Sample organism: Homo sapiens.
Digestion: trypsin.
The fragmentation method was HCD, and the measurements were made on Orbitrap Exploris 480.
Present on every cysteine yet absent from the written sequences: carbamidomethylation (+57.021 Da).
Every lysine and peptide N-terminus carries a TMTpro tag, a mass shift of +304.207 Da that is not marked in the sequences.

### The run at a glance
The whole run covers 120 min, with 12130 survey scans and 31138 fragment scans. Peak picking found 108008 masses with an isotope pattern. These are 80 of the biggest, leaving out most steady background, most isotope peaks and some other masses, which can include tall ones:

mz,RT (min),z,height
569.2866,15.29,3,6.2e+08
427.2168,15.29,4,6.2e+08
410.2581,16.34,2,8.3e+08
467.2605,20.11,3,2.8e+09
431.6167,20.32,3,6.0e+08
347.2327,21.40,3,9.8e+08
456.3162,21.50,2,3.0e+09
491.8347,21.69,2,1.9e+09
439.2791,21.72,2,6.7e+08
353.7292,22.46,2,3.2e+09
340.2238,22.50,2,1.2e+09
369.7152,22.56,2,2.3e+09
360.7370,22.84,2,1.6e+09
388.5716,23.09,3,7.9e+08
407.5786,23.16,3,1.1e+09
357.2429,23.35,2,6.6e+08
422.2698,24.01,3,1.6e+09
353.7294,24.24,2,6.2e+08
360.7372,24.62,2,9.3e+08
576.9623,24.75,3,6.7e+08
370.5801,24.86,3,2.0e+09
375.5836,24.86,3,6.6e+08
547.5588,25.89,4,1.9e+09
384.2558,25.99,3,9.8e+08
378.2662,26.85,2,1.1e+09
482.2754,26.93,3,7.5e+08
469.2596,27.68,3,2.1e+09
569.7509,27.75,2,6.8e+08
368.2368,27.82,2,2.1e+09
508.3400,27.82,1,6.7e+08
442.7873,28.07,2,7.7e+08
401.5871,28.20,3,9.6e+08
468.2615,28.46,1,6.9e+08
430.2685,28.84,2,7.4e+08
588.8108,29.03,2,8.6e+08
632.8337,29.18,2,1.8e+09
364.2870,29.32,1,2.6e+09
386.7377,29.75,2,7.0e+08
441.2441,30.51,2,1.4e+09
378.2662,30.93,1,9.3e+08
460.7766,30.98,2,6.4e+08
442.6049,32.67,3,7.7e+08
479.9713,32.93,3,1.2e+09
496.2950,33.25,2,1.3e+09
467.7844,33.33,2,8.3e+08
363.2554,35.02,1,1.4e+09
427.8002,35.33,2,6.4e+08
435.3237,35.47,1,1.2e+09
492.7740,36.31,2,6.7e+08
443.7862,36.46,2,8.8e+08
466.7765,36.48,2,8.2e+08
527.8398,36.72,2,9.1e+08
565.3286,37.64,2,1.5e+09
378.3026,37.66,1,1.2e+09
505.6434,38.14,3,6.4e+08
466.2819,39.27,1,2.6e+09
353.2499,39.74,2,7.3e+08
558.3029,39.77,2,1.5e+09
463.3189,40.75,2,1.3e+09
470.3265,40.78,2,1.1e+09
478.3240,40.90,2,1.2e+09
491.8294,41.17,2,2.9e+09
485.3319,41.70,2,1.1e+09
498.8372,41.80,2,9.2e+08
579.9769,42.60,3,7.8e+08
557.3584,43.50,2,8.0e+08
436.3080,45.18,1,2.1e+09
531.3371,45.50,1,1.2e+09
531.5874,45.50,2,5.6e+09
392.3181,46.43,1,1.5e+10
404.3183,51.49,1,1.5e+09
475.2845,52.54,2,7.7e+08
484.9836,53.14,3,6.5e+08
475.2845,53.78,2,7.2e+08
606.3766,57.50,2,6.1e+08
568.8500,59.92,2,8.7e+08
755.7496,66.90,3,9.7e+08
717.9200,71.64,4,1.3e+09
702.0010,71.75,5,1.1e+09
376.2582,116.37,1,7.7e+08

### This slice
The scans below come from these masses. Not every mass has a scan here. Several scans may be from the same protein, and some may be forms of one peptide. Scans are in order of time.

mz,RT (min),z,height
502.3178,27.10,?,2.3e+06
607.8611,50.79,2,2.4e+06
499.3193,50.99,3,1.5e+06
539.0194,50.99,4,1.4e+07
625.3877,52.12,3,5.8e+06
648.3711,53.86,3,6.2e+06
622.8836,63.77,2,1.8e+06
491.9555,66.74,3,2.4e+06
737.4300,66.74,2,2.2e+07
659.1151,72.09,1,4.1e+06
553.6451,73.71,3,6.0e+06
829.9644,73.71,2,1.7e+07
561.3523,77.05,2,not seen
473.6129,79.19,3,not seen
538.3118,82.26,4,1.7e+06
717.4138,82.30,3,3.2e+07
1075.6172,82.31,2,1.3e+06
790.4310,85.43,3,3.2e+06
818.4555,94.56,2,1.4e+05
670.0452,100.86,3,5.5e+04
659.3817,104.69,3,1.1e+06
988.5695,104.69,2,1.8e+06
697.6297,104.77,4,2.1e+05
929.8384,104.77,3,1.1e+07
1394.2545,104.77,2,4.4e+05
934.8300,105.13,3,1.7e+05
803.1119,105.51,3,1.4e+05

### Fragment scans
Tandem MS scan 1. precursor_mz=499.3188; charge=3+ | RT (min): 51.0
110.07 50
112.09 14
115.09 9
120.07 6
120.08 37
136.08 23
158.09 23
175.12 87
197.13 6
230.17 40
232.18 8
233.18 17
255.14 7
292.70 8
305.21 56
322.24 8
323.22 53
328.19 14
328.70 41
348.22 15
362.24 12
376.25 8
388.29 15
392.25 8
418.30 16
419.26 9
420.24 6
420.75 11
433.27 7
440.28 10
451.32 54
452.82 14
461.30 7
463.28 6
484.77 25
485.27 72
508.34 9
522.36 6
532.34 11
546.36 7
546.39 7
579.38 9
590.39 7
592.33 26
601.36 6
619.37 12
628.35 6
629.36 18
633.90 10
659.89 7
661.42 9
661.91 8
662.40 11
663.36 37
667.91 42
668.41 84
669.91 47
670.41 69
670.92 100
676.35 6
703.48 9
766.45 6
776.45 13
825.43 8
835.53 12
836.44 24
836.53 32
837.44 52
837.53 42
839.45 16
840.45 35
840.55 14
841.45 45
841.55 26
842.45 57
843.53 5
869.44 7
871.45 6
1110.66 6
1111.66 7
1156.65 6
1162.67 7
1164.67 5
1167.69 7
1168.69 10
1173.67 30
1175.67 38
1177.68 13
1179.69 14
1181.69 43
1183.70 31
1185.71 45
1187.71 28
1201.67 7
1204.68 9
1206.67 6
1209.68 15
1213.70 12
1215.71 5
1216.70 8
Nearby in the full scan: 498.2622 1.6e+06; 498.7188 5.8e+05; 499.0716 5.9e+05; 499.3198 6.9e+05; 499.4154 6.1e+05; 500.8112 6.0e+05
Ions assigned:
m/z 175.12: y1+ +R
m/z 452.82: y5++
m/z 392.25: b1+ +S
m/z 463.28: b2+ +A
m/z 592.33: b3+ +E
m/z 663.36: b4+ +A
m/z 776.45: b5+ +I
m/z 661.42: b7++ +LK
m/z 158.09: y1-NH3+
m/z 590.39: y2-NH3+
m/z 703.48: y3-NH3+
m/z 112.09: immonium R-NH3
m/z 305.21: cleaved tag
Leading candidate: SAEAILKR
Match probability: 0.90
Source protein: Rabankyrin-5 (ANKFY1, Q9P2R3)

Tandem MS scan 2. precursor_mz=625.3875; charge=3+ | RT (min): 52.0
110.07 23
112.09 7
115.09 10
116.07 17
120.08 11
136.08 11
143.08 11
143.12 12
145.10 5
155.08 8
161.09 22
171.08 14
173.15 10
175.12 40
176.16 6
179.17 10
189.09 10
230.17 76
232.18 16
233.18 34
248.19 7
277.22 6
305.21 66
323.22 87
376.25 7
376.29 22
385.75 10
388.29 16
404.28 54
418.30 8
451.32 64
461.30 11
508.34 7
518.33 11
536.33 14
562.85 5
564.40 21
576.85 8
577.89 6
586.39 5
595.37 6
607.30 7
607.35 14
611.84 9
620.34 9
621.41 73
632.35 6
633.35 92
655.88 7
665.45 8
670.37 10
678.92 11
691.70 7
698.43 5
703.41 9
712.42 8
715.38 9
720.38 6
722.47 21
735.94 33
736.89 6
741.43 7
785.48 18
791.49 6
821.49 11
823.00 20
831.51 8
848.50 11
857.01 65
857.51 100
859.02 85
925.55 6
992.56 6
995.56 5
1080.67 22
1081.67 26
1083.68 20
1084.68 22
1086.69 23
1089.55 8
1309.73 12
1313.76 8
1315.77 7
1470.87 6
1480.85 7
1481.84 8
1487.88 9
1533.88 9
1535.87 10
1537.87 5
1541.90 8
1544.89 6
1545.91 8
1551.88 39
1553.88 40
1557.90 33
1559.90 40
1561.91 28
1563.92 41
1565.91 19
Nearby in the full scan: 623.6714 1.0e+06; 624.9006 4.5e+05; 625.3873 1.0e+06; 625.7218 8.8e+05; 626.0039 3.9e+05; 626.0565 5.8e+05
Ions assigned:
m/z 451.32: y1+ +K
m/z 564.40: y2+ +L
m/z 665.45: y3+ +T
m/z 722.47: y4+ +G
m/z 577.89: y5++ +K
m/z 621.41: y6++ +S
m/z 678.92: y7++ +N(deam)
m/z 1470.87: y9+ +GG
m/z 735.94: y9++
m/z 404.28: b1+ +V
m/z 461.30: b2+ +G
m/z 518.33: b3+ +G
m/z 633.35: b4+ +N(deam)
m/z 720.38: b5+ +S
m/z 576.85: b6++ +K
m/z 655.88: b8++ +GT
m/z 712.42: b9++ +L
m/z 698.43: y8-H2O++
m/z 376.29: a1+
m/z 305.21: cleaved tag
Leading candidate: VGGN(deam)SKGTLK
Match probability: 0.99
Source protein: Complement C4-A (C4A, P0C0L4) (or a close relative)

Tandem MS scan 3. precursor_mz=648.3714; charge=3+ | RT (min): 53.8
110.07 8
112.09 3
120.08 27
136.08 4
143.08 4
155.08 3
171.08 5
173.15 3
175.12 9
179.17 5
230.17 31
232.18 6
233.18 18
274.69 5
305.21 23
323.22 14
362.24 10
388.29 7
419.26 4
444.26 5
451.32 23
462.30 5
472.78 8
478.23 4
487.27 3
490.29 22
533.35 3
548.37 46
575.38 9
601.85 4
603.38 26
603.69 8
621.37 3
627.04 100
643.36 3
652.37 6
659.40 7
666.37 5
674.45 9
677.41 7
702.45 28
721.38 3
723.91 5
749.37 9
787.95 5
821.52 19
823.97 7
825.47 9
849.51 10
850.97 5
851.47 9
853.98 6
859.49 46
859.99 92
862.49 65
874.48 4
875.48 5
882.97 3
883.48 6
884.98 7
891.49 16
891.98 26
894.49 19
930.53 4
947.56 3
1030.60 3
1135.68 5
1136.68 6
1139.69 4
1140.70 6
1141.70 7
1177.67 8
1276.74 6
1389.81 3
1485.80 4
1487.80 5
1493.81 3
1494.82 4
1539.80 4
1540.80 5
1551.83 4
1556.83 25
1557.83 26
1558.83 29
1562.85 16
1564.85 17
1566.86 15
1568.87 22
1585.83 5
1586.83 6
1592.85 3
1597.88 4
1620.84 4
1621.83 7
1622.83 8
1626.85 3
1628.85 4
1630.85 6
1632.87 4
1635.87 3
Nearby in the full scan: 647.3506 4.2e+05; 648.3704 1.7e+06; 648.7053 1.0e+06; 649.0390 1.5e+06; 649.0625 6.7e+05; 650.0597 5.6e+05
Ions assigned:
m/z 451.32: y1+ +K
m/z 548.37: y2+ +P
m/z 274.69: y2++
m/z 677.41: y3+ +E
m/z 947.56: y5+ +NR
m/z 362.24: b1+ +G
m/z 490.29: b2+ +Q
m/z 603.38: b3+ +I
m/z 702.45: b4+ +V
m/z 849.51: b5+ +F
m/z 659.40: y3-H2O+
m/z 930.53: y5-NH3+
m/z 1030.60: y6-CH4SO+
m/z 1177.67: y7-CH4SO+
m/z 1276.74: y8-CH4SO+
m/z 1389.81: y9-CH4SO+
m/z 1564.85: y10-NH3+
m/z 462.30: a2+
m/z 575.38: a3+
m/z 674.45: a4+
m/z 821.52: a5+
m/z 627.04: prec-CH4SO+++
m/z 112.09: immonium R-NH3
m/z 120.08: immonium F
m/z 305.21: cleaved tag
Leading candidate: GQIVFM(ox)NREPK
Match probability: 0.99
Source protein: Complement C4-A (C4A, P0C0L4) (or a close relative)

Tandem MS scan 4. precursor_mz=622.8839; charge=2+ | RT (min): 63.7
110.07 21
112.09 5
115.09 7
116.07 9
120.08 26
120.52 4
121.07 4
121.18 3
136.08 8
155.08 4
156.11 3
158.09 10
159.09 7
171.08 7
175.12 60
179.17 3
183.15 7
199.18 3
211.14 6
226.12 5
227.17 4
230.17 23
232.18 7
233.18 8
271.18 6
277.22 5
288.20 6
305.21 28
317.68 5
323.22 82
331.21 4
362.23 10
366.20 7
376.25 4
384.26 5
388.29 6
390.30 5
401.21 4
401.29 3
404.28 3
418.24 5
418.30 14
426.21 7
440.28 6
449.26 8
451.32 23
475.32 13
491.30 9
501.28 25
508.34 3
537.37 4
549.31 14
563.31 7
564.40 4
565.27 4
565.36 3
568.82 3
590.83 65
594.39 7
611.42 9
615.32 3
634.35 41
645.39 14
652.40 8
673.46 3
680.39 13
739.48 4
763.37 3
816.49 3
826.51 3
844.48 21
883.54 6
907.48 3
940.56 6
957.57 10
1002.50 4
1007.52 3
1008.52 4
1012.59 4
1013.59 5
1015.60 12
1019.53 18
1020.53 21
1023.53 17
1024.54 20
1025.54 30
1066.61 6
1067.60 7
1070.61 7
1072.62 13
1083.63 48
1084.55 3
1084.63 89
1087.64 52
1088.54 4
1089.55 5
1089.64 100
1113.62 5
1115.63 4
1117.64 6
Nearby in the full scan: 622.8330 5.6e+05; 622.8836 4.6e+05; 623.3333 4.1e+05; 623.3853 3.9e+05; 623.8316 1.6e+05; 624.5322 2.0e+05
Ions assigned:
m/z 175.12: y1+ +R
m/z 288.20: y2+ +L
m/z 401.29: y3+ +L
m/z 611.42: y5+ +PI
m/z 739.48: y7+ +GA
m/z 826.51: y8+ +S
m/z 883.54: y9+ +G
m/z 362.23: b1+ +G
m/z 563.31: b4+ +GSG
m/z 634.35: b5+ +A
m/z 844.48: b7+ +PI
m/z 957.57: b8+ +L
m/z 158.09: y1-NH3+
m/z 271.18: y2-NH3+
m/z 384.26: y3-NH3+
m/z 594.39: y5-NH3+
m/z 816.49: a7+
m/z 112.09: immonium R-NH3
m/z 305.21: cleaved tag
Leading candidate: GGSGAPILLR
Match probability: 0.99
Source protein: Persulfide dioxygenase ETHE1, mitochondrial (ETHE1, O95571)

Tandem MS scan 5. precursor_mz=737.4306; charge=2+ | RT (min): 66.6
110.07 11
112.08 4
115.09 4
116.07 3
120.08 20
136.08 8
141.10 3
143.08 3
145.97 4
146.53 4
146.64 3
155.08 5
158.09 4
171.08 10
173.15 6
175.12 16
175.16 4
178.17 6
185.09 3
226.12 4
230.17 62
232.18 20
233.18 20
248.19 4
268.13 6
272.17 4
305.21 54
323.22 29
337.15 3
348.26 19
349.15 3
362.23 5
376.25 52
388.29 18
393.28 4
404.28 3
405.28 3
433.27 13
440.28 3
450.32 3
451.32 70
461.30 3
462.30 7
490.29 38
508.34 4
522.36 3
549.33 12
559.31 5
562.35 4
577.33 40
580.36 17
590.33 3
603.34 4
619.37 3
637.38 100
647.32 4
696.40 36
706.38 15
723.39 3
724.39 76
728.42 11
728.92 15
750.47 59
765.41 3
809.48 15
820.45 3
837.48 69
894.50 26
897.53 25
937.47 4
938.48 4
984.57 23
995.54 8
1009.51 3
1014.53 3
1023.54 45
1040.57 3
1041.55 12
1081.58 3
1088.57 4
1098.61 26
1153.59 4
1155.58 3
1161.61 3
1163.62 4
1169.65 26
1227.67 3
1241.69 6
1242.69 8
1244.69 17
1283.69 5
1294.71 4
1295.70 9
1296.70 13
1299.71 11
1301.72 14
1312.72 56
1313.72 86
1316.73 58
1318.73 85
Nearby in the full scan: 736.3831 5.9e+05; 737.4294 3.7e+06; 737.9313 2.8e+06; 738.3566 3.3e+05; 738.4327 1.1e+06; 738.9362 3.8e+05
Ions assigned:
m/z 451.32: y1+ +K
m/z 580.36: y2+ +E
m/z 637.38: y3+ +G
m/z 750.47: y4+ +L
m/z 897.53: y5+ +F
m/z 984.57: y6+ +S
m/z 1098.61: y7+ +N
m/z 376.25: b1+ +A
m/z 490.29: b2+ +N
m/z 577.33: b3+ +S
m/z 724.39: b4+ +F
m/z 837.48: b5+ +L
m/z 894.50: b6+ +G
m/z 1023.54: b7+ +E
m/z 562.35: y2-H2O+
m/z 619.37: y3-H2O+
m/z 1081.58: y7-NH3+
m/z 559.31: b3-H2O+
m/z 706.38: b4-H2O+
m/z 820.45: b5-NH3+
m/z 348.26: a1+
m/z 462.30: a2+
m/z 549.33: a3+
m/z 696.40: a4+
m/z 809.48: a5+
m/z 995.54: a7+
m/z 728.42: prec-H2O++
m/z 728.92: prec-NH3++
m/z 349.15: NSF internal
m/z 120.08: immonium F
m/z 305.21: cleaved tag
Leading candidate: ANSFLGEK
Match probability: 0.99
Source protein: Complement C4-A (C4A, P0C0L4)

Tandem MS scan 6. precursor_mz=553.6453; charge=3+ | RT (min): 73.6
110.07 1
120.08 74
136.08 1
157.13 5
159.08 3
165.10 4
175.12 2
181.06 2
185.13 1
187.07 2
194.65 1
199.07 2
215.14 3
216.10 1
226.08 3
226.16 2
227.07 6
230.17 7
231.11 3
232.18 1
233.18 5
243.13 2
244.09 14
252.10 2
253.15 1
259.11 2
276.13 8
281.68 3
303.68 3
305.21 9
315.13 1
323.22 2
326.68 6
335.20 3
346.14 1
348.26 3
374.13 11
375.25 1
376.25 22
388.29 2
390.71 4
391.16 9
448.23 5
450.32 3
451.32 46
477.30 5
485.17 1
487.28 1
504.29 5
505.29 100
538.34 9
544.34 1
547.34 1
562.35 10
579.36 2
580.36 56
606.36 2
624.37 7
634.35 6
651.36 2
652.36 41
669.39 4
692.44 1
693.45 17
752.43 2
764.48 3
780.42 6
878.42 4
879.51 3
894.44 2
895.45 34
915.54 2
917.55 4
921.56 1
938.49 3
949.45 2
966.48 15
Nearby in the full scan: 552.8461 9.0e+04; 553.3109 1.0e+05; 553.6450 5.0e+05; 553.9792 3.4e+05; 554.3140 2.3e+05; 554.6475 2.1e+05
Ions assigned:
m/z 451.32: y1+ +K
m/z 226.16: y1++
m/z 580.36: y2+ +E
m/z 693.45: y3+ +L
m/z 764.48: y4+ +A
m/z 879.51: y5+ +D
m/z 504.29: y6++ +Q
m/z 376.25: b1+ +A
m/z 505.29: b2+ +E
m/z 652.36: b3+ +F
m/z 780.42: b4+ +Q
m/z 895.45: b5+ +D
m/z 966.48: b6+ +A
m/z 562.35: y2-H2O+
m/z 281.68: y2-H2O++
m/z 487.28: b2-H2O+
m/z 634.35: b3-H2O+
m/z 878.42: b5-NH3+
m/z 949.45: b6-NH3+
m/z 348.26: a1+
m/z 477.30: a2+
m/z 624.37: a3+
m/z 752.43: a4+
m/z 938.49: a6+
m/z 157.13: AL-CO internal
m/z 159.08: DA-CO internal
m/z 185.13: AL internal
m/z 187.07: DA internal
m/z 215.14: LE-CO internal
m/z 216.10: QD-CO internal
m/z 243.13: LE internal
m/z 244.09: QD internal
m/z 276.13: FQ internal
m/z 315.13: QDA internal
m/z 391.16: FQD internal
m/z 120.08: immonium F
m/z 305.21: cleaved tag
Leading candidate: AEFQDALEK
Match probability: 0.99
Source protein: Complement C4-A (C4A, P0C0L4) (or a close relative)

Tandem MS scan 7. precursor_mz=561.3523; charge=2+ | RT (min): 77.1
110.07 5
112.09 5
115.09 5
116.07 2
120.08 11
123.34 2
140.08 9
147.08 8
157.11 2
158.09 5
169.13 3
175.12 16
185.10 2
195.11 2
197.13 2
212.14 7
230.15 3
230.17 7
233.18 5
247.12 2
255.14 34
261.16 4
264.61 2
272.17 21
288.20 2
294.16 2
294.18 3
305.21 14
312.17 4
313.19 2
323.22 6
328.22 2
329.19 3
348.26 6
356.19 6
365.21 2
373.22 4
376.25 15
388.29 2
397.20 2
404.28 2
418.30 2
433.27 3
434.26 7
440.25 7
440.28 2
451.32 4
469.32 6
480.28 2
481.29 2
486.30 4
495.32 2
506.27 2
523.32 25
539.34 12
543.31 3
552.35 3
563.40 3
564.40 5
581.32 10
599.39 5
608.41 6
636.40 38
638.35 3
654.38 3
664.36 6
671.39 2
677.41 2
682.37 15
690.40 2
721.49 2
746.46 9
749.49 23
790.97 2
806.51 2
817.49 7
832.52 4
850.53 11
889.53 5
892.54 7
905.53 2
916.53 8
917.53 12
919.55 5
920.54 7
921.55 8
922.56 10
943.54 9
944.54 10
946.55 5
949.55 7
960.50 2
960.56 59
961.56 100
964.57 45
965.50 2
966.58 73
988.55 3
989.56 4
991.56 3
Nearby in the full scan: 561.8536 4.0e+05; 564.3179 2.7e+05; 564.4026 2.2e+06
Ions assigned:
m/z 175.12: y1+ +R
m/z 272.17: y2+ +P
m/z 373.22: y3+ +T
m/z 486.30: y4+ +L
m/z 599.39: y5+ +L
m/z 746.46: y6+ +F
m/z 376.25: b1+ +A
m/z 523.32: b2+ +F
m/z 636.40: b3+ +L
m/z 749.49: b4+ +L
m/z 850.53: b5+ +T
m/z 157.11: y1-H2O+
m/z 158.09: y1-NH3+
m/z 255.14: y2-NH3+
m/z 356.19: y3-NH3+
m/z 832.52: b5-H2O+
m/z 348.26: a1+
m/z 495.32: a2+
m/z 608.41: a3+
m/z 721.49: a4+
m/z 552.35: prec-H2O++
m/z 328.22: LLT internal
m/z 112.09: immonium R-NH3
m/z 120.08: immonium F
m/z 305.21: cleaved tag
Leading candidate: AFLLTPR
Match probability: 0.99
Source protein: Apolipoprotein M (APOM, O95445)

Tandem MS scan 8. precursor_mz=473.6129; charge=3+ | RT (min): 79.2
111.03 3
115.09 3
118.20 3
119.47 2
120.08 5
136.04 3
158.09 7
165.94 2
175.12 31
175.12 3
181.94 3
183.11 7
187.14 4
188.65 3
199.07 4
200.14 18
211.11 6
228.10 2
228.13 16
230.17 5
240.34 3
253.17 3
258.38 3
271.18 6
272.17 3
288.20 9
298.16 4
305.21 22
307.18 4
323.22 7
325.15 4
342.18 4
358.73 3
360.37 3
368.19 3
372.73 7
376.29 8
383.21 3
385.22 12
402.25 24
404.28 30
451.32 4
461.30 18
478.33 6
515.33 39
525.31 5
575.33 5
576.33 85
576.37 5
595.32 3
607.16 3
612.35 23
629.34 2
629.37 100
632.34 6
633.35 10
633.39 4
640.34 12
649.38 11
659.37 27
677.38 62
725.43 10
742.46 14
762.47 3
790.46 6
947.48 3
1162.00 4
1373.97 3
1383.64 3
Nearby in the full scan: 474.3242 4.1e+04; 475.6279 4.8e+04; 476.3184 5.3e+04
Ions assigned:
m/z 175.12: y1+ +R
m/z 288.20: y2+ +L
m/z 402.25: y3+ +N
m/z 515.33: y4+ +L
m/z 629.37: y5+ +N
m/z 742.46: y6+ +L
m/z 404.28: b1+ +V
m/z 461.30: b2+ +G
m/z 576.33: b3+ +D
m/z 677.38: b4+ +T
m/z 790.46: b5+ +L
m/z 158.09: y1-NH3+
m/z 271.18: y2-NH3+
m/z 385.22: y3-NH3+
m/z 612.35: y5-NH3+
m/z 725.43: y6-NH3+
m/z 659.37: b4-H2O+
m/z 376.29: a1+
m/z 649.38: a4+
m/z 762.47: a5+
m/z 200.14: LN-CO internal
m/z 228.13: LN internal
m/z 342.18: NLN internal
m/z 305.21: cleaved tag
Leading candidate: VGDTLNLNLR
Match probability: 0.99
Source protein: Complement C4-A (C4A, P0C0L4) (or a close relative)

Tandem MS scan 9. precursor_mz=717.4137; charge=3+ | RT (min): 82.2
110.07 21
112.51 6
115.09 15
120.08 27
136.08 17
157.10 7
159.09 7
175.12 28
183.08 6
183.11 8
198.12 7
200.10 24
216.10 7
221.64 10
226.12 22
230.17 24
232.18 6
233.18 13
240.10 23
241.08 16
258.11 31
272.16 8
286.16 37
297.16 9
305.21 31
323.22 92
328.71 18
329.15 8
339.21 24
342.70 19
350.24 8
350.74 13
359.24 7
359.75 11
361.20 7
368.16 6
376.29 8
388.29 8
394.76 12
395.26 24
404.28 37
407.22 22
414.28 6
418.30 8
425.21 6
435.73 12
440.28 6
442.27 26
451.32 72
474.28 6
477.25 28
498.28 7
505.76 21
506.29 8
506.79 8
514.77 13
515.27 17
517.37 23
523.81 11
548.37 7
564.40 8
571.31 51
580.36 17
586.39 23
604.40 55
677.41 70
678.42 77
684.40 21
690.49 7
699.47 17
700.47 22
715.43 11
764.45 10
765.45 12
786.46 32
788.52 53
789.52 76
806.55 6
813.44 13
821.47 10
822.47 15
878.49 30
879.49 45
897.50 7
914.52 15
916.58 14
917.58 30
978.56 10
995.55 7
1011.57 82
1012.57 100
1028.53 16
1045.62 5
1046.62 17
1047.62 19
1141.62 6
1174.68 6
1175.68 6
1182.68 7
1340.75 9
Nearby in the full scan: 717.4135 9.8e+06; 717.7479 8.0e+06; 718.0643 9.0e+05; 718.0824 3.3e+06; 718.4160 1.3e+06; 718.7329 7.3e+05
Ions assigned:
m/z 451.32: y1+ +K
m/z 580.36: y2+ +E
m/z 677.41: y3+ +P
m/z 339.21: y3++
m/z 764.45: y4+ +S
m/z 821.47: y5+ +G
m/z 878.49: y6+ +G
m/z 404.28: b1+ +V
m/z 517.37: b2+ +L
m/z 604.40: b3+ +S
m/z 788.52: b5+ +LA
m/z 916.58: b6+ +Q
m/z 1045.62: b7+ +E
m/z 586.39: b3-H2O+
m/z 699.47: b4-H2O+
m/z 376.29: a1+
m/z 329.15: AQE internal
m/z 305.21: cleaved tag
Leading candidate: VLSLAQEQVGGSPEK
Match probability: 0.99
Source protein: Complement C4-A (C4A, P0C0L4) (or a close relative)

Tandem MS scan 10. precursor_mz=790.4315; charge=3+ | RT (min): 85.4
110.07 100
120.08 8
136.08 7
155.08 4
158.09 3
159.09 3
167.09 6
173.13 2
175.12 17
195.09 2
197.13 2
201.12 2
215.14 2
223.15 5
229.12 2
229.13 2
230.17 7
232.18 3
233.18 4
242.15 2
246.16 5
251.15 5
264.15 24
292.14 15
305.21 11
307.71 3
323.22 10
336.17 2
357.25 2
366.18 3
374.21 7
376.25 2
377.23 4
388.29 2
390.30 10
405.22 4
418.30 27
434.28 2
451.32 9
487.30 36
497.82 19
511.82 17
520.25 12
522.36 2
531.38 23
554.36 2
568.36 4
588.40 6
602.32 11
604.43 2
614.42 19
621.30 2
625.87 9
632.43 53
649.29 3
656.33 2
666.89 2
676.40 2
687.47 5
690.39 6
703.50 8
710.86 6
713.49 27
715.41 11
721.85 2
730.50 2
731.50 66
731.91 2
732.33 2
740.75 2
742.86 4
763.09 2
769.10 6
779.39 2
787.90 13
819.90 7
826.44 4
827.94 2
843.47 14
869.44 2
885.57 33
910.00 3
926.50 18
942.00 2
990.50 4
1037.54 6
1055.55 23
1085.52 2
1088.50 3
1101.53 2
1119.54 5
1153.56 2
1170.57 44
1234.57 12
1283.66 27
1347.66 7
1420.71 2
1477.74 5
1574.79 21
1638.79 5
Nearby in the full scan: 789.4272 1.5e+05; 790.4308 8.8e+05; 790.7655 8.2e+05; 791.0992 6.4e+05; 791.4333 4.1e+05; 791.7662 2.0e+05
Ions assigned:
m/z 175.12: y1+ +R
m/z 246.16: y2+ +A
m/z 374.21: y3+ +Q
m/z 487.30: y4+ +I
m/z 602.32: y5+ +D
m/z 715.41: y6+ +L
m/z 843.47: y7+ +Q
m/z 990.50: y8+ +M(ox)
m/z 1119.54: y9+ +E
m/z 1234.57: y10+ +D
m/z 1347.66: y11+ +L
m/z 742.86: y12++ +H
m/z 1638.79: y14+ +PG
m/z 819.90: y14++
m/z 869.44: y15++ +V
m/z 418.30: b1+ +I
m/z 531.38: b2+ +L
m/z 632.43: b3+ +T
m/z 731.50: b4+ +V
m/z 885.57: b6+ +PG
m/z 511.82: b7++ +H
m/z 568.36: b8++ +L
m/z 625.87: b9++ +D
m/z 690.39: b10++ +E
m/z 827.94: b12++ +M(ox)Q
m/z 942.00: b14++ +LD
m/z 158.09: y1-NH3+
m/z 229.13: y2-NH3+
m/z 826.44: y7-NH3+
m/z 926.50: y8-CH4SO+
m/z 1055.55: y9-CH4SO+
m/z 1101.53: y9-H2O+
m/z 1170.57: y10-CH4SO+
m/z 1283.66: y11-CH4SO+
m/z 1420.71: y12-CH4SO+
m/z 710.86: y12-CH4SO++
m/z 1477.74: y13-CH4SO+
m/z 1574.79: y14-CH4SO+
m/z 787.90: y14-CH4SO++
m/z 614.42: b3-H2O+
m/z 713.49: b4-H2O+
m/z 390.30: a1+
m/z 604.43: a3+
m/z 703.50: a4+
m/z 769.10: prec-CH4SO+++
m/z 155.08: PG internal
m/z 167.09: GH-CO internal
m/z 173.13: TV-CO internal
m/z 195.09: GH internal
m/z 197.13: VP internal
m/z 201.12: TV internal
m/z 215.14: LT internal
m/z 223.15: HL-CO internal
m/z 229.12: LD internal
m/z 242.15: QL internal
m/z 251.15: HL internal
m/z 292.14: PGH internal
m/z 366.18: HLD internal
m/z 405.22: PGHL internal
m/z 520.25: PGHLD internal
m/z 649.29: PGHLDE internal
m/z 110.07: immonium H
m/z 305.21: cleaved tag
Leading candidate: ILTVPGHLDEM(ox)QLDIQAR
Match probability: 0.99
Source protein: Complement C4-A (C4A, P0C0L4) (or a close relative)

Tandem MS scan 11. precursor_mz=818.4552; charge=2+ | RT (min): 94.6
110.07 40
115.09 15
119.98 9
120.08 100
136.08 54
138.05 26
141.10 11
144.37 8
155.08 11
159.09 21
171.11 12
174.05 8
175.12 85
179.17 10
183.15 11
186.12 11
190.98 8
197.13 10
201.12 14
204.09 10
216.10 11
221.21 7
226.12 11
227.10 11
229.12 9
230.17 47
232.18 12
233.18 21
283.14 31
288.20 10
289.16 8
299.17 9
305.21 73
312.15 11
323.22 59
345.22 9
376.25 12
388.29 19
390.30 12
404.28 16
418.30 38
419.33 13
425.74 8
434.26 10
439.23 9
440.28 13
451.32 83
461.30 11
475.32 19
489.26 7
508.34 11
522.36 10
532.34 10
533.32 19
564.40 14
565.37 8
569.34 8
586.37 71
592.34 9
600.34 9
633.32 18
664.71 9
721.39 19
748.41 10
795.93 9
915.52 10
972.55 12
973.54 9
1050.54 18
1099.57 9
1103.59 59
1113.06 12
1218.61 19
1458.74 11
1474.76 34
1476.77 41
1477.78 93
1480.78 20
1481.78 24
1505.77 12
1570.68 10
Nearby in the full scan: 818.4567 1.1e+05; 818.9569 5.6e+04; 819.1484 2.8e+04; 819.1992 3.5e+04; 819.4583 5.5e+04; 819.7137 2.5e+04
Ions assigned:
m/z 175.12: y1+ +R
m/z 288.20: y2+ +L
m/z 345.22: y3+ +G
m/z 586.37: y5+ +LQ
m/z 915.52: y8+ +ITD
m/z 972.55: y9+ +G
m/z 1103.59: y10+ +M
m/z 1218.61: y11+ +N(deam)
m/z 418.30: b1+ +L
m/z 533.32: b2+ +N(deam)
m/z 721.39: b4+ +MG
m/z 1050.54: b7+ +ITD
m/z 569.34: y5-NH3+
m/z 390.30: a1+
m/z 299.17: LQG internal
m/z 305.21: cleaved tag
Leading candidate: LN(deam)MGITDLQGLR
Match probability: 0.99
Source protein: Complement C4-A (C4A, P0C0L4) (or a close relative)

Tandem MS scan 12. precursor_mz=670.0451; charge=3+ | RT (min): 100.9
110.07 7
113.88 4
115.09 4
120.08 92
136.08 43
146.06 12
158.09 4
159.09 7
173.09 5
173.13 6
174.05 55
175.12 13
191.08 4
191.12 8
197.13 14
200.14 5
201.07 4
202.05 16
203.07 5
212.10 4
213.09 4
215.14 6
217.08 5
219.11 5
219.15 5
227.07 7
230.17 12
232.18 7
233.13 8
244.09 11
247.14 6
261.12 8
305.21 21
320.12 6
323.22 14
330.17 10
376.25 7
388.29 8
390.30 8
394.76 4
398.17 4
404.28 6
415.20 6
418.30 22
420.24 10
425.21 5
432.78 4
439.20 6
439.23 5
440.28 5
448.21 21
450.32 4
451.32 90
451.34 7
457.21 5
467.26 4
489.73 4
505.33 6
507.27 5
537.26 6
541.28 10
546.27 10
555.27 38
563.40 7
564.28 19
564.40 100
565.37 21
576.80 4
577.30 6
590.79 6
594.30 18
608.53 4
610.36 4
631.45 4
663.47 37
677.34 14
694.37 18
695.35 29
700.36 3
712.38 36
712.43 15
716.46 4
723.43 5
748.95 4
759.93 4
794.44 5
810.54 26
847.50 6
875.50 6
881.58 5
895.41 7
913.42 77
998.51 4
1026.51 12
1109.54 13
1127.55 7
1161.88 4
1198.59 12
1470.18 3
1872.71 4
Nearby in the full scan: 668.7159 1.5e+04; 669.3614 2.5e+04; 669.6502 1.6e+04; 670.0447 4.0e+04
Ions assigned:
m/z 451.32: y1+ +K
m/z 564.40: y2+ +L
m/z 663.47: y3+ +V
m/z 810.54: y4+ +F
m/z 881.58: y5+ +A
m/z 420.24: b1+ +D
m/z 507.27: b2+ +S
m/z 594.30: b3+ +S
m/z 695.35: b4+ +T
m/z 913.42: b5+ +W(diox)
m/z 1026.51: b6+ +L
m/z 1127.55: b7+ +T
m/z 1198.59: b8+ +A
m/z 432.78: y5-NH3++
m/z 677.34: b4-H2O+
m/z 895.41: b5-H2O+
m/z 1109.54: b7-H2O+
m/z 998.51: a6+
m/z 173.09: TA internal
m/z 191.12: AF-CO internal
m/z 197.13: LT-H2O internal
m/z 215.14: LT internal
m/z 219.11: AF internal
m/z 219.15: FV-CO internal
m/z 247.14: FV internal
m/z 320.12: TW(diox) internal
m/z 120.08: immonium F
m/z 159.09: immonium W
m/z 305.21: cleaved tag
Leading candidate: DSSTW(diox)LTAFVLK
Match probability: 0.90
Source protein: Complement C4-A (C4A, P0C0L4)

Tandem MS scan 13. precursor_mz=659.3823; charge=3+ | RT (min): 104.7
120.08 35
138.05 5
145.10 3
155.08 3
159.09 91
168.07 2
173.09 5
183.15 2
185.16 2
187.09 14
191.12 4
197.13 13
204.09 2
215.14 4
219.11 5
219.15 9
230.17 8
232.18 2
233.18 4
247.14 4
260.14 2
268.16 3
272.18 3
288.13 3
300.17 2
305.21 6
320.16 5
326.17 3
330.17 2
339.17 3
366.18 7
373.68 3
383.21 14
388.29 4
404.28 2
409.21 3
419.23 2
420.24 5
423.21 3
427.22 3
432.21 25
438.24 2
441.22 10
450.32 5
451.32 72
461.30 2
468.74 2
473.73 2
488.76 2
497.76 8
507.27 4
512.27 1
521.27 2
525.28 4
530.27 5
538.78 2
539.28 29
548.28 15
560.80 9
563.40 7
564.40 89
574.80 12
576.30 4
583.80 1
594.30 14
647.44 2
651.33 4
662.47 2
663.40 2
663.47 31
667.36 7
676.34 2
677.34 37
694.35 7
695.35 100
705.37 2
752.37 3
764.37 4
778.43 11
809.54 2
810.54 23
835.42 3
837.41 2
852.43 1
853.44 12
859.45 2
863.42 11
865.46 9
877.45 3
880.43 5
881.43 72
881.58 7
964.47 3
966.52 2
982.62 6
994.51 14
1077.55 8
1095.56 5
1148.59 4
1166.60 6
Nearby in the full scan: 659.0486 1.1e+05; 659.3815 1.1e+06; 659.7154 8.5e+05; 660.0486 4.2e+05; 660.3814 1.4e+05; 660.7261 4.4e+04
Relative to scan 12, this peptide measures about 31.99 Da lighter. The peaks in common include scan 12's b2+, b3+, b4+, y1+, y2+, y3+, y4+ and y5+. Shifted by that mass: that scan's b5+ to 881.43, b6+ to 994.51, b7+ to 1095.56, b8+ to 1166.60.
Ions assigned:
m/z 451.32: y1+ +K
m/z 564.40: y2+ +L
m/z 663.47: y3+ +V
m/z 810.54: y4+ +F
m/z 881.58: y5+ +A
m/z 982.62: y6+ +T
m/z 420.24: b1+ +D
m/z 507.27: b2+ +S
m/z 594.30: b3+ +S
m/z 695.35: b4+ +T
m/z 881.43: b5+ +W
m/z 994.51: b6+ +L
m/z 1095.56: b7+ +T
m/z 1166.60: b8+ +A
m/z 576.30: b3-H2O+
m/z 677.34: b4-H2O+
m/z 863.42: b5-H2O+
m/z 1077.55: b7-H2O+
m/z 1148.59: b8-H2O+
m/z 667.36: a4+
m/z 853.44: a5+
m/z 966.52: a6+
m/z 145.10: TA-CO internal
m/z 155.08: TA-H2O internal
m/z 173.09: TA internal
m/z 191.12: AF-CO internal
m/z 197.13: LT-H2O internal
m/z 215.14: LT internal
m/z 219.11: AF internal
m/z 219.15: FV-CO internal
m/z 247.14: FV internal
m/z 260.14: TW-CO internal
m/z 272.18: WL-CO internal
m/z 288.13: TW internal
m/z 300.17: WL internal
m/z 320.16: TAF internal
m/z 419.23: TAFV internal
m/z 120.08: immonium F
m/z 159.09: immonium W
m/z 305.21: cleaved tag
Leading candidate: DSSTWLTAFVLK
Match probability: 0.99
Source protein: Complement C4-A (C4A, P0C0L4)

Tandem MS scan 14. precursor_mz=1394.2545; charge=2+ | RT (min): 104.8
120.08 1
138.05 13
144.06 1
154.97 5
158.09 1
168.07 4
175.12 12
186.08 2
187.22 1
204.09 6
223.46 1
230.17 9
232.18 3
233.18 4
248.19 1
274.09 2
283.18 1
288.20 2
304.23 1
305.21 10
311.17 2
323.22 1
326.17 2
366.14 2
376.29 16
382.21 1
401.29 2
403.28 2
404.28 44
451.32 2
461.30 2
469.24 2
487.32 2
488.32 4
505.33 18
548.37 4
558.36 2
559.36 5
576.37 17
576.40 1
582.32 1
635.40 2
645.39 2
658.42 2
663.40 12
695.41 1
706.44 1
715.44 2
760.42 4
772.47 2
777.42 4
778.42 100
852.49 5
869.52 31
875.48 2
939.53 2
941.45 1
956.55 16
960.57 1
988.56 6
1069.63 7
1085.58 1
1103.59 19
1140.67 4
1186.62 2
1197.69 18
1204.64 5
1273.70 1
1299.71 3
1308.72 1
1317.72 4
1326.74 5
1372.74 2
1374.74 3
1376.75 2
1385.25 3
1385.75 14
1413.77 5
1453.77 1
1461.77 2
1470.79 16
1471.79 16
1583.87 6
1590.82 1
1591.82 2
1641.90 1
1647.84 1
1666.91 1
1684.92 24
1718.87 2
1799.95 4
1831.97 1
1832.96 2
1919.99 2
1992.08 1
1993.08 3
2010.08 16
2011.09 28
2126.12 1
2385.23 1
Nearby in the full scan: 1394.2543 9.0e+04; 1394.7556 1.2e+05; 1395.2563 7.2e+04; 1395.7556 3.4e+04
Ions assigned:
m/z 175.12: y1+ +R
m/z 288.20: y2+ +L
m/z 401.29: y3+ +L
m/z 488.32: y4+ +S
m/z 559.36: y5+ +A
m/z 658.42: y6+ +V
m/z 715.44: y7+ +G
m/z 772.47: y8+ +G
m/z 869.52: y9+ +P
m/z 956.55: y10+ +S
m/z 1069.63: y11+ +L
m/z 1140.67: y12+ +A
m/z 1197.69: y13+ +G
m/z 1326.74: y14+ +E
m/z 1413.77: y15+ +S
m/z 1470.79: y16+ +G
m/z 1583.87: y17+ +L
m/z 1684.92: y18+ +T
m/z 1799.95: y19+ +D
m/z 2010.08: y21+ +PL
m/z 404.28: b1+ +V
m/z 505.33: b2+ +T
m/z 576.37: b3+ +A
m/z 663.40: b4+ +S
m/z 778.42: b5+ +D
m/z 875.48: b6+ +P
m/z 988.56: b7+ +L
m/z 1103.59: b8+ +D
m/z 1204.64: b9+ +T
m/z 1317.72: b10+ +L
m/z 1374.74: b11+ +G
m/z 1461.77: b12+ +S
m/z 1590.82: b13+ +E
m/z 1647.84: b14+ +G
m/z 1718.87: b15+ +A
m/z 1831.97: b16+ +L
m/z 158.09: y1-NH3+
m/z 852.49: y9-NH3+
m/z 939.53: y10-NH3+
m/z 1308.72: y14-H2O+
m/z 1453.77: y16-NH3+
m/z 1666.91: y18-H2O+
m/z 1992.08: y21-H2O+
m/z 487.32: b2-H2O+
m/z 558.36: b3-H2O+
m/z 645.39: b4-H2O+
m/z 760.42: b5-H2O+
m/z 1085.58: b8-H2O+
m/z 1186.62: b9-H2O+
m/z 1299.71: b10-H2O+
m/z 376.29: a1+
m/z 548.37: a3+
m/z 635.40: a4+
m/z 960.57: a7+
m/z 1385.25: prec-H2O++
m/z 1385.75: prec-NH3++
m/z 311.17: PGGV internal
m/z 326.17: DPL internal
m/z 382.21: PGGVA internal
m/z 469.24: PGGVAS internal
m/z 305.21: cleaved tag
m/z 1471.79: y16+ 13C
m/z 1591.82: b13+ 13C
m/z 1832.96: b16+ 13C
m/z 1993.08: y21-H2O+ 13C
m/z 2011.09: y21+ 13C
Leading candidate: VTASDPLDTLGSEGALSPGGVASLLR
Match probability: 0.99
Source protein: Complement C4-A (C4A, P0C0L4) (or a close relative)

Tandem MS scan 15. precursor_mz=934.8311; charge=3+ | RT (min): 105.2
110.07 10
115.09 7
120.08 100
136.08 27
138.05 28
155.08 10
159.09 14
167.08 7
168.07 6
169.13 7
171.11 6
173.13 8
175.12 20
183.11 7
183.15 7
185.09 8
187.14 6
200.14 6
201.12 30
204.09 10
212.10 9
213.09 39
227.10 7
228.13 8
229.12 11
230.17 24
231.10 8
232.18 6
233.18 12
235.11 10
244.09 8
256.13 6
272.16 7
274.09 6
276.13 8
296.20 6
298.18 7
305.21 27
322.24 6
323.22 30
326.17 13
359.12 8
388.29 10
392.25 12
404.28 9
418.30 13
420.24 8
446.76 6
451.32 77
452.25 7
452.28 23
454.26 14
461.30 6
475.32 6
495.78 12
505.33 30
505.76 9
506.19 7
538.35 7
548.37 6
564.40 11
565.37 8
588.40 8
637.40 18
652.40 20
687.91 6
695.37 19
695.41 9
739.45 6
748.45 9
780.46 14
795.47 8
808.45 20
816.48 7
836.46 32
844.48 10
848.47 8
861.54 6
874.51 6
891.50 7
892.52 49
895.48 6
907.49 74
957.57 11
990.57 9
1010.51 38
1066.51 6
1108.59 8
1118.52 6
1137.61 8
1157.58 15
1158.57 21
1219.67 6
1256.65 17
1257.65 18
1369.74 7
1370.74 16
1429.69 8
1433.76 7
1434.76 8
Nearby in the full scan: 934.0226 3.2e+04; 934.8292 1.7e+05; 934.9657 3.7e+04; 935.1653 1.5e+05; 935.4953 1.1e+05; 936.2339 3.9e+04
Ions assigned:
m/z 451.32: y1+ +K
m/z 637.40: y2+ +W
m/z 795.47: y4+ +GT
m/z 892.52: y5+ +P
m/z 446.76: y5++
m/z 1108.59: y7+ +SE
m/z 1433.76: y10+ +PDI
m/z 392.25: b1+ +S
m/z 505.33: b2+ +I
m/z 652.40: b3+ +F
m/z 780.46: b4+ +Q
m/z 895.48: b5+ +D
m/z 1010.51: b6+ +D
m/z 1157.58: b7+ +F
m/z 1256.65: b8+ +V
m/z 1369.74: b9+ +I
m/z 874.51: y5-H2O+
m/z 256.13: PGT internal
m/z 326.17: IPD internal
m/z 359.12: QDD internal
m/z 506.19: FQDD internal
m/z 120.08: immonium F
m/z 159.09: immonium W
m/z 305.21: cleaved tag
m/z 1158.57: b7+ 13C
m/z 1257.65: b8+ 13C
m/z 1434.76: y10+ 13C
Leading candidate: SIFQDDFVIPDISEPGTWK
Match probability: 0.99
Source protein: Complement C4-A (C4A, P0C0L4) (or a close relative)

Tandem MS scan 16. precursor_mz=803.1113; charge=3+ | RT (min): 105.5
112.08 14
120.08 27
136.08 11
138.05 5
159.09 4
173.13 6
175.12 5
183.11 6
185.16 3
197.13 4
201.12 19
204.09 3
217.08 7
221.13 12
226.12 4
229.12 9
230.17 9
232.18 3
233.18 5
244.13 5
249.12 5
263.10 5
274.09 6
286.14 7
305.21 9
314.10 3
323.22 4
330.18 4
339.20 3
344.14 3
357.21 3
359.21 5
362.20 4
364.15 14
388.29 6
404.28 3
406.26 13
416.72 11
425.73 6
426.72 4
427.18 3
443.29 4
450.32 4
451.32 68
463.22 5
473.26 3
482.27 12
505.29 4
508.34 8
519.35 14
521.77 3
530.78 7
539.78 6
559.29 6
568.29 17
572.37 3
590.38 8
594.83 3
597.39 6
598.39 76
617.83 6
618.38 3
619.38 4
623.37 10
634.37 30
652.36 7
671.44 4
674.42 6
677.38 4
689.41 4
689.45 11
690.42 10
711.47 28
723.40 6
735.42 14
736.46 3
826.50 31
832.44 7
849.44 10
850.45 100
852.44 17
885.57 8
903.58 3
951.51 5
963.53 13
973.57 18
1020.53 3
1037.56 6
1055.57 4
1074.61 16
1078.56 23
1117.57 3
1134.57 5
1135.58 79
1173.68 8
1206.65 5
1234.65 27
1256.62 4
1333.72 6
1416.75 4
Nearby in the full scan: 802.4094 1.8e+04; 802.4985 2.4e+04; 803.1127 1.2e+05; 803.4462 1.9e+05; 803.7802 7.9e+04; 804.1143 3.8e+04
Ions assigned:
m/z 451.32: y1+ +K
m/z 598.39: y2+ +F
m/z 711.47: y3+ +L
m/z 826.50: y4+ +D
m/z 973.57: y5+ +F
m/z 1074.61: y6+ +T
m/z 1173.68: y7+ +V
m/z 406.26: b1+ +T
m/z 519.35: b2+ +L
m/z 634.37: b3+ +D
m/z 735.42: b4+ +T
m/z 850.45: b5+ +D
m/z 963.53: b6+ +L
m/z 1078.56: b7+ +D
m/z 1135.58: b8+ +G
m/z 1234.65: b9+ +V
m/z 1333.72: b10+ +V
m/z 832.44: b5-H2O+
m/z 1117.57: b8-H2O+
m/z 1416.75: b11-H2O+
m/z 1206.65: a9+
m/z 173.13: VT-CO internal
m/z 183.11: VT-H2O internal
m/z 201.12: VT internal
m/z 217.08: DT internal
m/z 221.13: TF-CO internal
m/z 229.12: LD internal
m/z 249.12: TF internal
m/z 263.10: FD internal
m/z 286.14: LDG internal
m/z 344.14: DLD internal
m/z 357.21: GVVT internal
m/z 364.15: TFD internal
m/z 463.22: VTFD internal
m/z 120.08: immonium F
m/z 305.21: cleaved tag
Leading candidate: TLDTDLDGVVTFDLFK
Match probability: 0.99
Source protein: Calpain-1 catalytic subunit (CAPN1, P07384)

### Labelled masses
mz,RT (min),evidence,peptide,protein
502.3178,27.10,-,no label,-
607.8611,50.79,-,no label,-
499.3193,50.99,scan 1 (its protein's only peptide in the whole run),SAEAILKR,ANKFY1 (rests on one peptide)
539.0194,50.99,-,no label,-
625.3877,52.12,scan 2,VGGN(deam)SKGTLK,C4A (or a close relative)
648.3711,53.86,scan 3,GQIVFM(ox)NREPK,C4A (or a close relative)
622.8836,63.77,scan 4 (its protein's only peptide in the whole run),GGSGAPILLR,ETHE1 (rests on one peptide)
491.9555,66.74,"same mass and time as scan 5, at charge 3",ANSFLGEK,C4A
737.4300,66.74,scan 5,ANSFLGEK,C4A
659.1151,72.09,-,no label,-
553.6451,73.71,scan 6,AEFQDALEK,C4A (or a close relative)
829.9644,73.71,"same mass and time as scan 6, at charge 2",AEFQDALEK,C4A (or a close relative)
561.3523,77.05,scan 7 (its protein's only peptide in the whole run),AFLLTPR,APOM (rests on one peptide)
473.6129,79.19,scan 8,VGDTLNLNLR,C4A (or a close relative)
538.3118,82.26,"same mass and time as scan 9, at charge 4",VLSLAQEQVGGSPEK,C4A (or a close relative)
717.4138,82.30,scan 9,VLSLAQEQVGGSPEK,C4A (or a close relative)
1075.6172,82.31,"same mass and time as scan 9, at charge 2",VLSLAQEQVGGSPEK,C4A (or a close relative)
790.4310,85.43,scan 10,ILTVPGHLDEM(ox)QLDIQAR,C4A (or a close relative)
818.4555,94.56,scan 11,LN(deam)MGITDLQGLR,C4A (or a close relative)
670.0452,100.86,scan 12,DSSTW(diox)LTAFVLK,C4A
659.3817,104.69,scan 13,DSSTWLTAFVLK,C4A
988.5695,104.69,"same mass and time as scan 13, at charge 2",DSSTWLTAFVLK,C4A
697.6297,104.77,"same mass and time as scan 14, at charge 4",VTASDPLDTLGSEGALSPGGVASLLR,C4A (or a close relative)
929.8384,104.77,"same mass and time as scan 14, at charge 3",VTASDPLDTLGSEGALSPGGVASLLR,C4A (or a close relative)
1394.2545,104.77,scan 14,VTASDPLDTLGSEGALSPGGVASLLR,C4A (or a close relative)
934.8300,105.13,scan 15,SIFQDDFVIPDISEPGTWK,C4A (or a close relative)
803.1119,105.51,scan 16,TLDTDLDGVVTFDLFK,CAPN1

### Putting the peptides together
- Scans 2, 3, 5, 6, 8, 9, 10, 11, 12, 13, 14 and 15: 11 peptides of Complement C4-A (C4A, P0C0L4). These scans cover residues 196-214, 252-269, 317-337, 485-494, 513-523, 980-1005, 1073-1099, 1175-1182 and 1370-1379 of its 1744 residues. 9 of the peptides could also come from a close relative.